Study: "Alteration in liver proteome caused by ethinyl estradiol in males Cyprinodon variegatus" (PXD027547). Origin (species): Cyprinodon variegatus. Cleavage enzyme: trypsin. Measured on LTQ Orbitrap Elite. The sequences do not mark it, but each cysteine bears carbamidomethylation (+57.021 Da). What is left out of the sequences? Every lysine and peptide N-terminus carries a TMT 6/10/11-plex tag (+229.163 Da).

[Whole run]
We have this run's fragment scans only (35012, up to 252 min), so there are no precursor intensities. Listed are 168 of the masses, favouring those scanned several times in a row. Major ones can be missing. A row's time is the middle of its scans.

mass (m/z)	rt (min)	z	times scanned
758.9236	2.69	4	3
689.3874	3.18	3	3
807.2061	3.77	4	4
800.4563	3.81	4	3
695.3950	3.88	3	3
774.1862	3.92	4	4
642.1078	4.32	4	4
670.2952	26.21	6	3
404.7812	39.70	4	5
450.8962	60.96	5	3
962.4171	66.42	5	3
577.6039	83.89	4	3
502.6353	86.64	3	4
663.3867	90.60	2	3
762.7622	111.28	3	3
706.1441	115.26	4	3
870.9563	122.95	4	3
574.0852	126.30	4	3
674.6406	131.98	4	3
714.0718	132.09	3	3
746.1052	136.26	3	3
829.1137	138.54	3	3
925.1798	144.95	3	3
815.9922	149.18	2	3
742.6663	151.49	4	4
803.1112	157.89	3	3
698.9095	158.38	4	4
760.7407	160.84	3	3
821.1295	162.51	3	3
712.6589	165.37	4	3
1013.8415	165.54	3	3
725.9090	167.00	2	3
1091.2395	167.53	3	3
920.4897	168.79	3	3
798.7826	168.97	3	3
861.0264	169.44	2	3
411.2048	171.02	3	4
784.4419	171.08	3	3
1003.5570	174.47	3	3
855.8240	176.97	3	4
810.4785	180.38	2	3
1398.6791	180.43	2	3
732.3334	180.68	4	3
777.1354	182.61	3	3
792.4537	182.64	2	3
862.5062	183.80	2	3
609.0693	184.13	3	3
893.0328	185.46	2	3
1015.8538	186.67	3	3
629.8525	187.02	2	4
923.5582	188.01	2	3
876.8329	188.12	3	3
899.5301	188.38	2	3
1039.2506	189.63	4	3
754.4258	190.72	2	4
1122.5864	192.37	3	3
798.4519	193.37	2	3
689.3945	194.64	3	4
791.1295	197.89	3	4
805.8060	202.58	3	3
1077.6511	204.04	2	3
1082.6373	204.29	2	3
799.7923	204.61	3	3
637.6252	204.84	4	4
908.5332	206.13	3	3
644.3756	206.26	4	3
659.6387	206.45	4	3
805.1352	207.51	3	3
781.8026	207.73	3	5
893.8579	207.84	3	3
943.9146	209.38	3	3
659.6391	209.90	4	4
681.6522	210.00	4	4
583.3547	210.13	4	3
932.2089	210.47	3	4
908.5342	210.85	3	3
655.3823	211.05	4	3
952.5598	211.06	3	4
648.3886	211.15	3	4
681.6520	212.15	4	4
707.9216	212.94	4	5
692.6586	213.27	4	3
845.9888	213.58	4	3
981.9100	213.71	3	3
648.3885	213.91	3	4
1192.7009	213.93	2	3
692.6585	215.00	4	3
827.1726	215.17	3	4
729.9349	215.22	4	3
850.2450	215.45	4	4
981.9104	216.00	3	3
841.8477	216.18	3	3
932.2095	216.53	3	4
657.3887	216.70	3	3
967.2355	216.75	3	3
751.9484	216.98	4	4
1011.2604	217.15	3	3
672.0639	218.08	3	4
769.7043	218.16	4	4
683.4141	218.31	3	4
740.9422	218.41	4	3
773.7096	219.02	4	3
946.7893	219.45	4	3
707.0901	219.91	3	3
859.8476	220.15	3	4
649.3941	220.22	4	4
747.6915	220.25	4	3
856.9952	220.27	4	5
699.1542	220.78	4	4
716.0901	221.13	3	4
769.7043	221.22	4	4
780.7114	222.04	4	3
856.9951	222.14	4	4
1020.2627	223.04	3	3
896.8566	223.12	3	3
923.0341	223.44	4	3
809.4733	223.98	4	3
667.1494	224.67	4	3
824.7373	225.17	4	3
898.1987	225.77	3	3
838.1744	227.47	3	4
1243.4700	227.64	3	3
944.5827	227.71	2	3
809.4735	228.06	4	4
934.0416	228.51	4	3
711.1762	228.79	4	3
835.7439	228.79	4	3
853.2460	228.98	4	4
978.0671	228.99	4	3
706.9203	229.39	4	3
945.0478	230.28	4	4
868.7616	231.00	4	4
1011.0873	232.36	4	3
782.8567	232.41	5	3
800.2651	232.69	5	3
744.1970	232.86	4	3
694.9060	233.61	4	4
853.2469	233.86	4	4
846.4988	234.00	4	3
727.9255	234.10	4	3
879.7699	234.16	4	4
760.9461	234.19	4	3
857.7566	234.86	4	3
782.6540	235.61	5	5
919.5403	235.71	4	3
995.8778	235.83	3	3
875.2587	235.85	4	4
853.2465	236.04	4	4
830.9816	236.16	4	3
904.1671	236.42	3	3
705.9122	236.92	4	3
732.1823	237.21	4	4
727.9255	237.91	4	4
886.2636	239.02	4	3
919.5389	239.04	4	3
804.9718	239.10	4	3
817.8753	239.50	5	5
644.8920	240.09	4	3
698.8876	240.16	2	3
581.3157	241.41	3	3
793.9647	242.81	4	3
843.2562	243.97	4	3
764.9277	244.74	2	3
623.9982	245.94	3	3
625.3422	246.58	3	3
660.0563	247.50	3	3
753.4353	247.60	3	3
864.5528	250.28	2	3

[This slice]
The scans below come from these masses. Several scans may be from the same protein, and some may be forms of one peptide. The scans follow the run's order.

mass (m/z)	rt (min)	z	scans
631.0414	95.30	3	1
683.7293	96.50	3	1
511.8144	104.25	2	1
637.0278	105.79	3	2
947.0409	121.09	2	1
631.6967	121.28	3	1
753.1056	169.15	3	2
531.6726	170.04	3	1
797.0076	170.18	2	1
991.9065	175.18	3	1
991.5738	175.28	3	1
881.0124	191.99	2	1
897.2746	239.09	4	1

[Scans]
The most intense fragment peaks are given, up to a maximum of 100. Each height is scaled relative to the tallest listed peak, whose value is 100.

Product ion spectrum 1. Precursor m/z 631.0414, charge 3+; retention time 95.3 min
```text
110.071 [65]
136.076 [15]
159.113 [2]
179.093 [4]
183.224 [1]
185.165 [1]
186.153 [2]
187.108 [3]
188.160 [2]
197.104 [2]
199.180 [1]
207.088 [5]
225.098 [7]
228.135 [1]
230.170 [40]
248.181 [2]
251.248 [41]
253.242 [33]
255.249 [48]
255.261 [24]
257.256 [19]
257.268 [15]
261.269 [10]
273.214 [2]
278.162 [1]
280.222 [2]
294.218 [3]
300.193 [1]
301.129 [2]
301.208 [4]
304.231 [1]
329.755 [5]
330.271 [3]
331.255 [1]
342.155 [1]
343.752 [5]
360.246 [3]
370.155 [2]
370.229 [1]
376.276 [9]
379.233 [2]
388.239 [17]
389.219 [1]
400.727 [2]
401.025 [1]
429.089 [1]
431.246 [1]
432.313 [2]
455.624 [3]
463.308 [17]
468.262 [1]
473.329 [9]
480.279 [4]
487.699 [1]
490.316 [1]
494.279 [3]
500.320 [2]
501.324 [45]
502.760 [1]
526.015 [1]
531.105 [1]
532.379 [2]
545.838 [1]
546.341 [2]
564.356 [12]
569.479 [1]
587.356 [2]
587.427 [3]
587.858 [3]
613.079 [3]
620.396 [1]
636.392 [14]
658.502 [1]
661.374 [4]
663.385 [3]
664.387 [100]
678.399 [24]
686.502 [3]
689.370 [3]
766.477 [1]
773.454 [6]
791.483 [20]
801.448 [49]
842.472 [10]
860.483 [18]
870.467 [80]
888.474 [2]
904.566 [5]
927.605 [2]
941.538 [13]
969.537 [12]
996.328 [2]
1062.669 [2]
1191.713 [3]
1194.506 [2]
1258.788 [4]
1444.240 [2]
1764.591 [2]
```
Peptide call: ASIYHSVIINTSK, almost certain
Annotation: 376.276 [y1 +K], 463.308 [y2 +S], 564.356 [y3 +T], 678.399 [y4 +N], 791.483 [y5 +I], 904.566 [y6 +I], 545.838 [y8^2 +SV], 301.208 [b1 +A], 388.239 [b2 +S], 501.324 [b3 +I], 664.387 [b4 +Y], 801.448 [b5 +H], 888.474 [b6 +S], 494.279 [b7^2 +V], 546.341 [y3-H2O], 661.374 [y4-NH3], 370.229 [b2-H2O], 870.467 [b6-H2O], 969.537 [b7-H2O], 273.214 [a1], 360.246 [a2], 473.329 [a3], 636.392 [a4], 773.454 [a5], 860.483 [a6], 159.113 [internal SV-CO], 187.108 [internal SV], 197.104 [internal HS-CO], 207.088 [internal HS-H2O], 225.098 [internal HS], 228.135 [internal IN], 300.193 [internal SVI], 301.129 [internal YH], 110.071 [imm. H], 136.076 [imm. Y], 230.170 [tag ion]

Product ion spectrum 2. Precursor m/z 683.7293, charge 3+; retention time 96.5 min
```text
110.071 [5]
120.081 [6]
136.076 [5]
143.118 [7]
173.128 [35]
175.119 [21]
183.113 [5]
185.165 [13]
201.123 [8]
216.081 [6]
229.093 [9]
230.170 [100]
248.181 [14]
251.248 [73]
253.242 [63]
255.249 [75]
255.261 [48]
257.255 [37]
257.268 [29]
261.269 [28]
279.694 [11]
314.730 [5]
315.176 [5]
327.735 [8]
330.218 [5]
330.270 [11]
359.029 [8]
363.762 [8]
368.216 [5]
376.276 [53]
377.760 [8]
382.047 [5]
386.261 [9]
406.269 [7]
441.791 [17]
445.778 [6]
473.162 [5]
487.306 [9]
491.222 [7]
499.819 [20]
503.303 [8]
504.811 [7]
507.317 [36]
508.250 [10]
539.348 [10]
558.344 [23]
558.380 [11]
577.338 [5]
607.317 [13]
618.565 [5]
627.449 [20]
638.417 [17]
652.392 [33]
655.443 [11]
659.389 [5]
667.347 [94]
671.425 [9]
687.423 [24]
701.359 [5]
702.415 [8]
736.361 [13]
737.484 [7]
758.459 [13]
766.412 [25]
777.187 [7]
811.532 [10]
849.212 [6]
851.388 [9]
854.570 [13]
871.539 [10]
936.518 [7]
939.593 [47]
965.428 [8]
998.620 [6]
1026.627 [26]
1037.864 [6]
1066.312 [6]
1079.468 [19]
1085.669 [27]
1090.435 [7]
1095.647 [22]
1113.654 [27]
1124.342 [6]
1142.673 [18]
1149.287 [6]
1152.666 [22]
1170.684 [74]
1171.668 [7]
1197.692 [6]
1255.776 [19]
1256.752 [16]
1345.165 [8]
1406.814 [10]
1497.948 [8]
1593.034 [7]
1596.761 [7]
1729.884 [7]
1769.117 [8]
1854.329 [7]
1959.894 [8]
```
Peptide call: RVAVVGAGSSGLVCMK, almost certain
Annotation: 376.276 [y1 +K], 507.317 [y2 +M], 667.347 [y3 +C], 766.412 [y4 +V], 936.518 [y6 +GL], 655.443 [b4], 377.760 [b5^2 +V], 811.532 [b6 +G], 406.269 [b6^2], 441.791 [b7^2 +A], 939.593 [b8 +G], 1026.627 [b9 +S], 1113.654 [b10 +S], 1170.684 [b11 +G], 539.348 [b3-NH3], 638.417 [b4-NH3], 737.484 [b5-NH3], 504.811 [b9-H2O^2], 1095.647 [b10-H2O], 1152.666 [b11-H2O], 627.449 [a4], 230.170 [tag ion]

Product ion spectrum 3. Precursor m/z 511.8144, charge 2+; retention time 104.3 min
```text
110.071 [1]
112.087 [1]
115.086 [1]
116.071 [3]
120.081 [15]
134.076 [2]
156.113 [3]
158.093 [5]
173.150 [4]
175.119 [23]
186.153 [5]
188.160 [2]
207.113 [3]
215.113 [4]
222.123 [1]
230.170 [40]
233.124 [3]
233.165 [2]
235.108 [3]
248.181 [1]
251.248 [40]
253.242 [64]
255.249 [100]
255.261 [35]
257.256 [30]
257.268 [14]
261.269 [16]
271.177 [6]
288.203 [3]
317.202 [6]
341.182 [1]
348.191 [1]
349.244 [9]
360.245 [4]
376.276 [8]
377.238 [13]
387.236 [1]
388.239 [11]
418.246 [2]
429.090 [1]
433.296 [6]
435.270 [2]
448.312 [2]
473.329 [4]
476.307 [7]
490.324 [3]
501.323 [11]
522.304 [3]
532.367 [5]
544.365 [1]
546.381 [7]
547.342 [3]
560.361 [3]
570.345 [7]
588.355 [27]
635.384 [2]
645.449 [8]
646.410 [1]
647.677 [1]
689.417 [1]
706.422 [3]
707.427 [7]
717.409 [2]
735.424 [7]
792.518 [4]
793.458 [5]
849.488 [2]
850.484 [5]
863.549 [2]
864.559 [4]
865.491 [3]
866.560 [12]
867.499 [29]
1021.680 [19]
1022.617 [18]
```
Peptide call: SAISFLR, almost certain
Annotation: 175.119 [y1 +R], 288.203 [y2 +L], 435.270 [y3 +F], 522.304 [y4 +S], 635.384 [y5 +I], 706.422 [y6 +A], 317.202 [b1 +S], 388.239 [b2 +A], 501.323 [b3 +I], 588.355 [b4 +S], 735.424 [b5 +F], 158.093 [y1-NH3], 271.177 [y2-NH3], 418.246 [y3-NH3], 570.345 [b4-H2O], 717.409 [b5-H2O], 360.245 [a2], 473.329 [a3], 560.361 [a4], 707.427 [a5], 1022.617 [parent], 112.087 [imm. R-NH3], 120.081 [imm. F], 230.170 [tag ion]

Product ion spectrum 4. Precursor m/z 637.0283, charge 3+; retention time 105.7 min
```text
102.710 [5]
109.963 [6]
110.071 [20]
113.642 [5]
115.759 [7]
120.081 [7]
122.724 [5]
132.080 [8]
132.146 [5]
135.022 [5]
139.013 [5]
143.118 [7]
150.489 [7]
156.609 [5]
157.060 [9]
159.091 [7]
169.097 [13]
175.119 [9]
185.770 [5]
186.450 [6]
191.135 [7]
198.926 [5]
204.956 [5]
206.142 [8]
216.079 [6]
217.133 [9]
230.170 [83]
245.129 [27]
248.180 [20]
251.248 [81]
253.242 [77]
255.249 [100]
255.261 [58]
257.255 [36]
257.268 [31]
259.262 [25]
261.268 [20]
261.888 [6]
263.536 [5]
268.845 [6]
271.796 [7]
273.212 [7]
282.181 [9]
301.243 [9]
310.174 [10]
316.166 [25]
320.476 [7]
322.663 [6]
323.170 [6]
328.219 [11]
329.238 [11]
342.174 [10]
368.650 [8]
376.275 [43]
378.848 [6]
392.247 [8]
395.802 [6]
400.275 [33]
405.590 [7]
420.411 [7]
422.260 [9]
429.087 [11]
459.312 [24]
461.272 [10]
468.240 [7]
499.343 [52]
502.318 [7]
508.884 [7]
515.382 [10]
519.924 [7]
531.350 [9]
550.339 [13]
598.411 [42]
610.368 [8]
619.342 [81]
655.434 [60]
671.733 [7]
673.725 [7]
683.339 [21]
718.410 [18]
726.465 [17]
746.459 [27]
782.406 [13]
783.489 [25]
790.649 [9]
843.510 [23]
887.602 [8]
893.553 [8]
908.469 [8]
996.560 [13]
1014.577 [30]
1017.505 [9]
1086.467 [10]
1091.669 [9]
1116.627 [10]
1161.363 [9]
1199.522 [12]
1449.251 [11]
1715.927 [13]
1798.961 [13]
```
Peptide call: VAVVGAGSSGLVCM[+15.9949]K, almost certain
Annotation: 376.275 [y1 +K], 683.339 [y3 +CM[+15.9949]], 342.174 [y3^2], 782.406 [y4 +V], 329.238 [b1 +V], 400.275 [b2 +A], 499.343 [b3 +V], 598.411 [b4 +V], 655.434 [b5 +G], 726.465 [b6 +A], 783.489 [b7 +G], 1014.577 [b10 +SSG], 459.312 [y2-CH4SO], 619.342 [y3-CH4SO], 310.174 [y3-CH4SO^2], 718.410 [y4-CH4SO], 996.560 [b10-H2O], 301.243 [a1], 230.170 [tag ion]

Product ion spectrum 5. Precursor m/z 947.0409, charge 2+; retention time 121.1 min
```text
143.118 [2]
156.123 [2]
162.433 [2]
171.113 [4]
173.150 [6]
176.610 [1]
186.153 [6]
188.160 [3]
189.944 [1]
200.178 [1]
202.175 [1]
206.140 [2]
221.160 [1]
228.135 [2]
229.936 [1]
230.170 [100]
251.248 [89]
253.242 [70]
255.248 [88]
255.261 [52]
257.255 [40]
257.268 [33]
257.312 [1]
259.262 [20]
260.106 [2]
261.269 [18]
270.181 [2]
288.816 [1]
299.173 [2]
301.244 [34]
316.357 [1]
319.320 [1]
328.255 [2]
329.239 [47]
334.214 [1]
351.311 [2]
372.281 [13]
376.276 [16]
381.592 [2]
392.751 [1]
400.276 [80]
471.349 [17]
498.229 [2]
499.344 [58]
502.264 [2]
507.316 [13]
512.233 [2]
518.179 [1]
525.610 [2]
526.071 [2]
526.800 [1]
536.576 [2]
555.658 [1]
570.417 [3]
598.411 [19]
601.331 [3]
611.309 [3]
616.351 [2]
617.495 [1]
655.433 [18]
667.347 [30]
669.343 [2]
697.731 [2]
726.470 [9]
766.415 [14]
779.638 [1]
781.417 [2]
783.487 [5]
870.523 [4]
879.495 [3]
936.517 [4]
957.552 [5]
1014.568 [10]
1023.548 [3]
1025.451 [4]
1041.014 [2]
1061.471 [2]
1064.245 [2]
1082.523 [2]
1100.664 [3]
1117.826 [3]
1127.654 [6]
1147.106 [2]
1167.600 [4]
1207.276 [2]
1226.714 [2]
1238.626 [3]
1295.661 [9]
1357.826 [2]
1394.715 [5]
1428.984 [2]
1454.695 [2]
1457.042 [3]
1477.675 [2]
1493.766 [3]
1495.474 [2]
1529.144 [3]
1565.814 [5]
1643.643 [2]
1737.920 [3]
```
Compared with scan 4, this peptide measures about 16.00 Da lighter. Shared peaks include scan 4's b2, b3, b4, b5, b6, b7, b10 and y1. Moved by the same mass: scan 4's y3 to 667.347, y4 to 766.415.
Peptide call: VAVVGAGSSGLVCMK, almost certain
Annotation: 376.276 [y1 +K], 507.316 [y2 +M], 667.347 [y3 +C], 766.415 [y4 +V], 879.495 [y5 +L], 936.517 [y6 +G], 1023.548 [y7 +S], 1167.600 [y9 +GS], 1238.626 [y10 +A], 1295.661 [y11 +G], 1394.715 [y12 +V], 329.239 [b1 +V], 400.276 [b2 +A], 499.344 [b3 +V], 598.411 [b4 +V], 655.433 [b5 +G], 726.470 [b6 +A], 783.487 [b7 +G], 870.523 [b8 +S], 957.552 [b9 +S], 1014.568 [b10 +G], 1127.654 [b11 +L], 1226.714 [b12 +V], 611.309 [y10-NH3^2], 301.244 [a1], 372.281 [a2], 471.349 [a3], 570.417 [a4], 143.118 [internal AV-CO], 171.113 [internal AV], 228.135 [internal VGA], 260.106 [internal VC], 270.181 [internal AVV], 230.170 [tag ion]

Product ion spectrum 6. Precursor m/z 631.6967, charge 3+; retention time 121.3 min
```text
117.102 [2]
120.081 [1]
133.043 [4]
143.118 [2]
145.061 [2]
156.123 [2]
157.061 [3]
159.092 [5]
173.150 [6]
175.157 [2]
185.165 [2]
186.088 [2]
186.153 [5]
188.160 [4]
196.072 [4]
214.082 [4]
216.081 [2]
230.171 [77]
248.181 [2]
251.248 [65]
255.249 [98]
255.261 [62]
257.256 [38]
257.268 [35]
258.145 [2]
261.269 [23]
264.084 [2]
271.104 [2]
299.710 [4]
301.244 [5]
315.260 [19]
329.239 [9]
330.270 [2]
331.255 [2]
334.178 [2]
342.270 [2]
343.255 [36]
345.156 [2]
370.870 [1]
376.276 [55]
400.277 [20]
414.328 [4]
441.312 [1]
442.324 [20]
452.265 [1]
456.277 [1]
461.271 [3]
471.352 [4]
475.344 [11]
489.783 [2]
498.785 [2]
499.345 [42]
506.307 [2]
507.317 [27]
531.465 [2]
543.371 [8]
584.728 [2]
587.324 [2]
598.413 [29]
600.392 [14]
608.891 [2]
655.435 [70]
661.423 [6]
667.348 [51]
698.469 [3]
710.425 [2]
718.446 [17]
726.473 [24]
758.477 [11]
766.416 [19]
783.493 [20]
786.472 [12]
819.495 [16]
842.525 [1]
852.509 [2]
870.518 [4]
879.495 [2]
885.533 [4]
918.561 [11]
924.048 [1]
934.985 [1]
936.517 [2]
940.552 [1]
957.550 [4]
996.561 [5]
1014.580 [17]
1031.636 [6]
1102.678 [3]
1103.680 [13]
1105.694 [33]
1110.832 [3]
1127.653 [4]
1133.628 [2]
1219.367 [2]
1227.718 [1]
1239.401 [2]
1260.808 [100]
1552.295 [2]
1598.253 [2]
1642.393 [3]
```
The same neutral mass as scan 5, in a different charge state and at about the same time. Recurring here: scan 5's b9, b10, y1, y2, y3, y4, y5 and y6.
Peptide call: VAVVGAGSSGLVCMK, almost certain
Annotation: 376.276 [y1 +K], 507.317 [y2 +M], 667.348 [y3 +C], 334.178 [y3^2], 766.416 [y4 +V], 879.495 [y5 +L], 936.517 [y6 +G], 329.239 [b1 +V], 400.277 [b2 +A], 499.345 [b3 +V], 598.413 [b4 +V], 655.435 [b5 +G], 726.473 [b6 +A], 783.493 [b7 +G], 870.518 [b8 +S], 957.550 [b9 +S], 1014.580 [b10 +G], 852.509 [b8-H2O], 996.561 [b10-H2O], 301.244 [a1], 471.352 [a3], 186.088 [internal GAG], 258.145 [internal SGL], 133.043 [imm. C(cam)], 230.171 [tag ion]

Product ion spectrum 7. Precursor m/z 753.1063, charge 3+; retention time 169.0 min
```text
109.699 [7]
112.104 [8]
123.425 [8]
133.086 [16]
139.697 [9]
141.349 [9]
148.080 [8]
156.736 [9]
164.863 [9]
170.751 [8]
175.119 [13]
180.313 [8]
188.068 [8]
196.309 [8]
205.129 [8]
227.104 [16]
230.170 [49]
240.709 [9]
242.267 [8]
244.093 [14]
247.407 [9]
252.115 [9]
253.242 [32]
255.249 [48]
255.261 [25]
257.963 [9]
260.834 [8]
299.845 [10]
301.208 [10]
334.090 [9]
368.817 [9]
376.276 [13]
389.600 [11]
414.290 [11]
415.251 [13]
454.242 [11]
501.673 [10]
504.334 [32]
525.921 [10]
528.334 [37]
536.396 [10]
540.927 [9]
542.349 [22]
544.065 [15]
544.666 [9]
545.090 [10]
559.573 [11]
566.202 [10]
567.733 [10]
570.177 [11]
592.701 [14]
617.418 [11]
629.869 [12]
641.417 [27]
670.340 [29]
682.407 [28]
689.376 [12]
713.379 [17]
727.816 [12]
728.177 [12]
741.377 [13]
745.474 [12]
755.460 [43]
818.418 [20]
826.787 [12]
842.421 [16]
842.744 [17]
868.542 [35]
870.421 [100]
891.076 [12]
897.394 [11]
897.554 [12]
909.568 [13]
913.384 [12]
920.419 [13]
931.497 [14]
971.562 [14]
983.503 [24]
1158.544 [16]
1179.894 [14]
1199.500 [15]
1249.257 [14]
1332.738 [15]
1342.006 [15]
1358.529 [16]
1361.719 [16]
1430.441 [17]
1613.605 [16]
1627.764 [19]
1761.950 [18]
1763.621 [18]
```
Peptide call: ANIINLMLSSPEQIQK, almost certain
Annotation: 376.276 [y1 +K], 504.334 [y2 +Q], 617.418 [y3 +I], 745.474 [y4 +Q], 971.562 [y6 +PE], 629.869 [y9^2 +LSS], 301.208 [b1 +A], 415.251 [b2 +N], 528.334 [b3 +I], 641.417 [b4 +I], 755.460 [b5 +N], 868.542 [b6 +L], 230.170 [tag ion]
Apparently also in the isolation window: YYGGAEIVDQIELLCQR (3+, m/z 752.72): 175.119 [y1], 670.340 [b4], 689.376 [y5], 741.377 [b5], 818.418 [y6], 870.421 [b6], 931.497 [y7], 983.503 [b7]

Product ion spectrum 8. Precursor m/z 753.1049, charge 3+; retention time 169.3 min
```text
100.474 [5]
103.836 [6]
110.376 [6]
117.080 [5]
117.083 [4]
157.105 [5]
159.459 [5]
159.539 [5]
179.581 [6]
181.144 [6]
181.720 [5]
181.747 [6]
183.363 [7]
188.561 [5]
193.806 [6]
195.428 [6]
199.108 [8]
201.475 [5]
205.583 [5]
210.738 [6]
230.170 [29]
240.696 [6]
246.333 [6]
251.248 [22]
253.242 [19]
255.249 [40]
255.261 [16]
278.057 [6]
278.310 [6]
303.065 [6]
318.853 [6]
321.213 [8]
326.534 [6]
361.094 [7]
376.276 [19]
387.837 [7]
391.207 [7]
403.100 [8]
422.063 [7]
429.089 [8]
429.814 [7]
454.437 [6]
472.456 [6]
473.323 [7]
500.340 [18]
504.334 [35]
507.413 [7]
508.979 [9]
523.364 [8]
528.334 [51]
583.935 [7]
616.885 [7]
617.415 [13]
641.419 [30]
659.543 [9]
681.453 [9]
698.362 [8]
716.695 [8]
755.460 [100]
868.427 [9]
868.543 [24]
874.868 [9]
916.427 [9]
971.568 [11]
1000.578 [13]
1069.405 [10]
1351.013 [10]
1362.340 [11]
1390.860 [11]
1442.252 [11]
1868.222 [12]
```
Same precursor as scan 7 and at about the same time. The peaks in common include scan 7's b3, b4, b5, b6, y1, y2, y3 and y6.
Peptide call: ANIINLMLSSPEQIQK, almost certain
Annotation: 376.276 [y1 +K], 504.334 [y2 +Q], 617.415 [y3 +I], 971.568 [y6 +PEQ], 528.334 [b3 +ANI], 641.419 [b4 +I], 755.460 [b5 +N], 868.543 [b6 +L], 500.340 [a3], 230.170 [tag ion]

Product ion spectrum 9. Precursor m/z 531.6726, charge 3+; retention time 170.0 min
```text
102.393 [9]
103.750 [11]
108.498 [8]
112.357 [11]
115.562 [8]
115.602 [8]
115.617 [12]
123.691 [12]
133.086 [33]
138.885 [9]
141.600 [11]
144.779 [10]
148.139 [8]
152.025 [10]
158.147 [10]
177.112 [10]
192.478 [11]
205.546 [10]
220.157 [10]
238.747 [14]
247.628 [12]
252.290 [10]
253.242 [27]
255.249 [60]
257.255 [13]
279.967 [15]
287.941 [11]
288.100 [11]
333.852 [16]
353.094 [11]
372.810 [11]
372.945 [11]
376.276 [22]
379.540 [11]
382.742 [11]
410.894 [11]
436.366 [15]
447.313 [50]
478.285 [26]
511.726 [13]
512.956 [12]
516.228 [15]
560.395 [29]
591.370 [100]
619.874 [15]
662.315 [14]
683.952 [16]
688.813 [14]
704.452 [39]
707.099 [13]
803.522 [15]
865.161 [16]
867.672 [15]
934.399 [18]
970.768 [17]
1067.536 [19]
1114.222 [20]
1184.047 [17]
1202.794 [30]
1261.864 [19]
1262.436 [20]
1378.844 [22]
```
Peptide call: FTLLVTELAK, almost certain
Annotation: 376.276 [y1 +K], 447.313 [y2 +A], 560.395 [y3 +L], 478.285 [b2 +FT], 591.370 [b3 +L], 704.452 [b4 +L], 803.522 [b5 +V]

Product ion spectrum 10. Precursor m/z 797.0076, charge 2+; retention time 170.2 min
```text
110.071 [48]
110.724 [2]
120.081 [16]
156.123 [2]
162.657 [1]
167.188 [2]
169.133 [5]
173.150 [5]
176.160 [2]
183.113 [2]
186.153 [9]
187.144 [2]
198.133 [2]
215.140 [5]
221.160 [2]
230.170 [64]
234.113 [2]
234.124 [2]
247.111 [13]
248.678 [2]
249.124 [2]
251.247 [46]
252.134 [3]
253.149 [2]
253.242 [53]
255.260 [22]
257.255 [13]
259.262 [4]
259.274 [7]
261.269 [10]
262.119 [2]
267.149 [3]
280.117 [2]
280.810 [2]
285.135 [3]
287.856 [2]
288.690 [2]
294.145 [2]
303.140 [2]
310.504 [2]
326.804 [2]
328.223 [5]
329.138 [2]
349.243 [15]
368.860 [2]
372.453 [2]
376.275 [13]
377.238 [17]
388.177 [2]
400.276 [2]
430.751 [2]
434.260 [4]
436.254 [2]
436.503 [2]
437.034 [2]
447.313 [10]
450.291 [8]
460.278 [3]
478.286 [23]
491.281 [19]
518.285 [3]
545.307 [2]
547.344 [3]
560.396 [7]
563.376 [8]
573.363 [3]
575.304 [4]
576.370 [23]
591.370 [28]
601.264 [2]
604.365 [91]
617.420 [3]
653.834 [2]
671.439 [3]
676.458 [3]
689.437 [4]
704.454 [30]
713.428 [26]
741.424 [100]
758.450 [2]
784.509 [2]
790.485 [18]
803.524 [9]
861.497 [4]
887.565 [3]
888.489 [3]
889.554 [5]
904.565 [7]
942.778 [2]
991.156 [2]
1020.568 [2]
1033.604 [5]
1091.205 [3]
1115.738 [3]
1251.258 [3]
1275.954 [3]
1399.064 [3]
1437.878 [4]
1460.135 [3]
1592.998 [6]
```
The same neutral mass as scan 9, in a different charge state and at about the same time. Recurring here: scan 9's b2, b3, b4, b5, y1, y2 and y3.
Peptide call: FTLLVTELAK, almost certain
Annotation: 376.275 [y1 +K], 447.313 [y2 +A], 560.396 [y3 +L], 689.437 [y4 +E], 790.485 [y5 +T], 889.554 [y6 +V], 377.238 [b1 +F], 478.286 [b2 +T], 591.370 [b3 +L], 704.454 [b4 +L], 803.524 [b5 +V], 904.565 [b6 +T], 1033.604 [b7 +E], 460.278 [b2-H2O], 573.363 [b3-H2O], 349.243 [a1], 450.291 [a2], 563.376 [a3], 676.458 [a4], 1592.998 [parent], 328.223 [internal TLL], 120.081 [imm. F], 230.170 [tag ion]

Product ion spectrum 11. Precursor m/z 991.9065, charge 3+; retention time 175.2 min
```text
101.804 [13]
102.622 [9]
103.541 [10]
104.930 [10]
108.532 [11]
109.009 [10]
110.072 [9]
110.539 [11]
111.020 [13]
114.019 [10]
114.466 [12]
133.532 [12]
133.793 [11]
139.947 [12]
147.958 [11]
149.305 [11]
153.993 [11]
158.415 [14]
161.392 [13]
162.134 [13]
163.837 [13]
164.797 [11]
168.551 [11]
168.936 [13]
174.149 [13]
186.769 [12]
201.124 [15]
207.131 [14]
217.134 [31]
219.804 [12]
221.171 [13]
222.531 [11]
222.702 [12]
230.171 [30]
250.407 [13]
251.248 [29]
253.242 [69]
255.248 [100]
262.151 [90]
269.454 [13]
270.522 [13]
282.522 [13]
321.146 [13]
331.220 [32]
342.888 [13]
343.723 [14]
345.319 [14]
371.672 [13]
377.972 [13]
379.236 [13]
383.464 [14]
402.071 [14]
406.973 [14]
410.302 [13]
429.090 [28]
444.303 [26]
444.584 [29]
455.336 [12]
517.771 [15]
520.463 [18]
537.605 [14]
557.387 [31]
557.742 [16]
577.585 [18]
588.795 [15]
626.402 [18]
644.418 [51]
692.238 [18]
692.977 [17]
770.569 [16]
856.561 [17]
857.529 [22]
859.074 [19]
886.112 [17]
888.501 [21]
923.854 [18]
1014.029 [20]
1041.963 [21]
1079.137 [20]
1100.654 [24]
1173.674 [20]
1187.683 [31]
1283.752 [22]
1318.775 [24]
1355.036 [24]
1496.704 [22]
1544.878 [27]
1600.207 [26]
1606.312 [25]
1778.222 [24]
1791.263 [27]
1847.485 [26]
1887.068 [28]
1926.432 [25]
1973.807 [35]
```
Peptide call: TLLSVGGTVN[+0.9840]GISPFISLVGKPDSR, highly likely
Annotation: 262.151 [y2 +SR], 888.501 [y6], 1100.654 [y8 +LV], 1187.683 [y9 +S], 1544.878 [y12 +PFI], 331.220 [b1 +T], 444.303 [b2 +L], 557.387 [b3 +L], 644.418 [b4 +S], 857.529 [b7 +VGG], 1283.752 [y10-NH3], 626.402 [b4-H2O], 230.171 [tag ion]

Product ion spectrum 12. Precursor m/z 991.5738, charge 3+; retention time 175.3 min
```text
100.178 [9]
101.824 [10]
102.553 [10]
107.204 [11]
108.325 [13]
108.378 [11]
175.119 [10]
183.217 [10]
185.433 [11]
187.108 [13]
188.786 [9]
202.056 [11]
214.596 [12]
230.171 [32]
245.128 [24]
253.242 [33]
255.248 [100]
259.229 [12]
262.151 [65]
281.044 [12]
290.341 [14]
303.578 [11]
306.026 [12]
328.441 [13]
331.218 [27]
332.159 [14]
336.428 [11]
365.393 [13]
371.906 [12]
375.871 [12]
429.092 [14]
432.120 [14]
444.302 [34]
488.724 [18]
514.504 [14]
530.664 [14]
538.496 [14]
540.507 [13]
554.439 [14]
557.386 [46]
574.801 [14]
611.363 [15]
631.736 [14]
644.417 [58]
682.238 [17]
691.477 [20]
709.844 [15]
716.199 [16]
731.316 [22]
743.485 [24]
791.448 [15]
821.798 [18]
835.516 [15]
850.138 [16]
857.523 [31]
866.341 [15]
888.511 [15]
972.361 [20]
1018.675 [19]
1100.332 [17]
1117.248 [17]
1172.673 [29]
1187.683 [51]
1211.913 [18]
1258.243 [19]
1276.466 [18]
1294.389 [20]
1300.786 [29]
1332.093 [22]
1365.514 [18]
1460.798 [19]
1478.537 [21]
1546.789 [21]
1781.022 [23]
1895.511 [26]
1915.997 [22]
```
Compared with scan 11, this peptide measures about 1.00 Da lighter. Recurring here: that scan's b1, b2, b3, b4, b7, y2, y6 and y9.
Peptide call: TLLSVGGTVNGISPFISLVGKPDSR, highly likely
Annotation: 175.119 [y1 +R], 262.151 [y2 +S], 888.511 [y6], 1187.683 [y9 +SLV], 1300.786 [y10 +I], 331.218 [b1 +T], 444.302 [b2 +L], 557.386 [b3 +L], 644.417 [b4 +S], 743.485 [b5 +V], 857.523 [b7 +GG], 332.159 [internal SPF], 230.171 [tag ion]

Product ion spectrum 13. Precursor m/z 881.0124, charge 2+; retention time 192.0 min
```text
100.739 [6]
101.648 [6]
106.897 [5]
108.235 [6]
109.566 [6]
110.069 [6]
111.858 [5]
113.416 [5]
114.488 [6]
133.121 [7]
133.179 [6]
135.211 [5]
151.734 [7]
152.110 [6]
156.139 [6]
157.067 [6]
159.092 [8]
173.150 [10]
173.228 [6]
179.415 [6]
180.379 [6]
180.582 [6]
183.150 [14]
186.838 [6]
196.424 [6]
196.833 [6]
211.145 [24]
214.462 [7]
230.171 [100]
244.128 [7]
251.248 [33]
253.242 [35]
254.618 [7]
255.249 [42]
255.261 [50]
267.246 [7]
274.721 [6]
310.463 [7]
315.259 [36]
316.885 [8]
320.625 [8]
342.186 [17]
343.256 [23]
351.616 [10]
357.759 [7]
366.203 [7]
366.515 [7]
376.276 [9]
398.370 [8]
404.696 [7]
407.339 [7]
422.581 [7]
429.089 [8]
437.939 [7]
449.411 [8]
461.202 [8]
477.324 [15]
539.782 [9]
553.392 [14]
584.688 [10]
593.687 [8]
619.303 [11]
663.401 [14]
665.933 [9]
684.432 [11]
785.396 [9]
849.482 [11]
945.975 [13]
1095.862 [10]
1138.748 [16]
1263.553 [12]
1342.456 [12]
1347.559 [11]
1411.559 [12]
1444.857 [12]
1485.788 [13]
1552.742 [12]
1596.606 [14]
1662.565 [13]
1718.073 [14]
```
Peptide call: LPLMVEWWTK, highly likely
Annotation: 376.276 [y1 +K], 477.324 [y2 +T], 663.401 [y3 +W], 849.482 [y4 +W], 343.256 [b1 +L], 553.392 [b3 +PL], 684.432 [b4 +M], 315.259 [a1], 159.092 [imm. W], 230.171 [tag ion]

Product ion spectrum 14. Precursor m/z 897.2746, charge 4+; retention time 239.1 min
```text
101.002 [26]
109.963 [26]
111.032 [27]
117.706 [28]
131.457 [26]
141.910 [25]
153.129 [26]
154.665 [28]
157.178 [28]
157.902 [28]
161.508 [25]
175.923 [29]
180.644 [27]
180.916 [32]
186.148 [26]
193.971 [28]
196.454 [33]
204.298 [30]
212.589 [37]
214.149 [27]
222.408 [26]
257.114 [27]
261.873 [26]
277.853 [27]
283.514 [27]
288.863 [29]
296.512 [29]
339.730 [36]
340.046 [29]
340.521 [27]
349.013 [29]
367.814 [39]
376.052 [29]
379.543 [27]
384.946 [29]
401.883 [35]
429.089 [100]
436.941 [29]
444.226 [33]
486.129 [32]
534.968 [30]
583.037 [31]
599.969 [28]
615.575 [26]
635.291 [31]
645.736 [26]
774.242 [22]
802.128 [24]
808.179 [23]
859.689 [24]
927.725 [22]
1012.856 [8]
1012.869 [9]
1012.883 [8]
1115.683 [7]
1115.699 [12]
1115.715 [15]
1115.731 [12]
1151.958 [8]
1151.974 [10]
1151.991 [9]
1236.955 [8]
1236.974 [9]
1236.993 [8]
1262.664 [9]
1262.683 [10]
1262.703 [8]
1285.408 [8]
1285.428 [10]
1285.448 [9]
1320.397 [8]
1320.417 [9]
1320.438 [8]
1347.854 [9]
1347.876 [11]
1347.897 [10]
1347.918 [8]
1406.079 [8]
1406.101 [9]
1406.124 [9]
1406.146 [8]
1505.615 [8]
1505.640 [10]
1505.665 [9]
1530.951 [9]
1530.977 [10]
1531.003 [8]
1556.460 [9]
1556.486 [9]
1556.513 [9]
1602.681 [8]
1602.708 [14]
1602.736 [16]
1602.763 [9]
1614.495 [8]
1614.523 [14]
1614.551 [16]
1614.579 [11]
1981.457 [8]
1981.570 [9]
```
Peptide call: not identified

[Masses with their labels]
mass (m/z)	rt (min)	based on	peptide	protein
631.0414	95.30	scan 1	ASIYHSVIINTSK	Flavin-containing monooxygenase (A0A3Q2FPE0)
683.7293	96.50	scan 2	RVAVVGAGSSGLVCMK	Flavin-containing monooxygenase (A0A3Q2FPE0)
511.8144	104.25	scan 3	SAISFLR	chitinase (A0A3Q2DP18)
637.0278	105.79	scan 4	VAVVGAGSSGLVCM[+15.9949]K	Flavin-containing monooxygenase (A0A3Q2FPE0)
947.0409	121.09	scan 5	VAVVGAGSSGLVCMK	Flavin-containing monooxygenase (A0A3Q2FPE0)
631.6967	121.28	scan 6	VAVVGAGSSGLVCMK	Flavin-containing monooxygenase (A0A3Q2FPE0)
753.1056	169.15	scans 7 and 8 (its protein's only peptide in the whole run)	ANIINLMLSSPEQIQK	Exportin-2 (A0A3Q2GB85) (rests on one peptide)
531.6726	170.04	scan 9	FTLLVTELAK	chitinase (A0A3Q2DP18)
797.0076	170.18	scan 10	FTLLVTELAK	chitinase (A0A3Q2DP18)
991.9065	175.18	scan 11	TLLSVGGTVN[+0.9840]GISPFISLVGKPDSR	chitinase (A0A3Q2DP18)
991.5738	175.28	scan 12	TLLSVGGTVNGISPFISLVGKPDSR	chitinase (A0A3Q2DP18)
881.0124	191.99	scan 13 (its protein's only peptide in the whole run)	LPLMVEWWTK	5'-nucleotidase (A0A3Q2D611) (rests on one peptide)
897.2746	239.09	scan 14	no label	-

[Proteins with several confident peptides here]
- Scans 1, 2, 4, 5 and 6: 3 peptides of Flavin-containing monooxygenase (A0A3Q2FPE0). These scans cover residues 4-19 and 52-64 of its 153 residues.
- Scans 3, 9, 10, 11 and 12: 3 peptides of chitinase (A0A3Q2DP18). These scans cover residues 78-102, 108-114 and 141-150 of its 208 residues.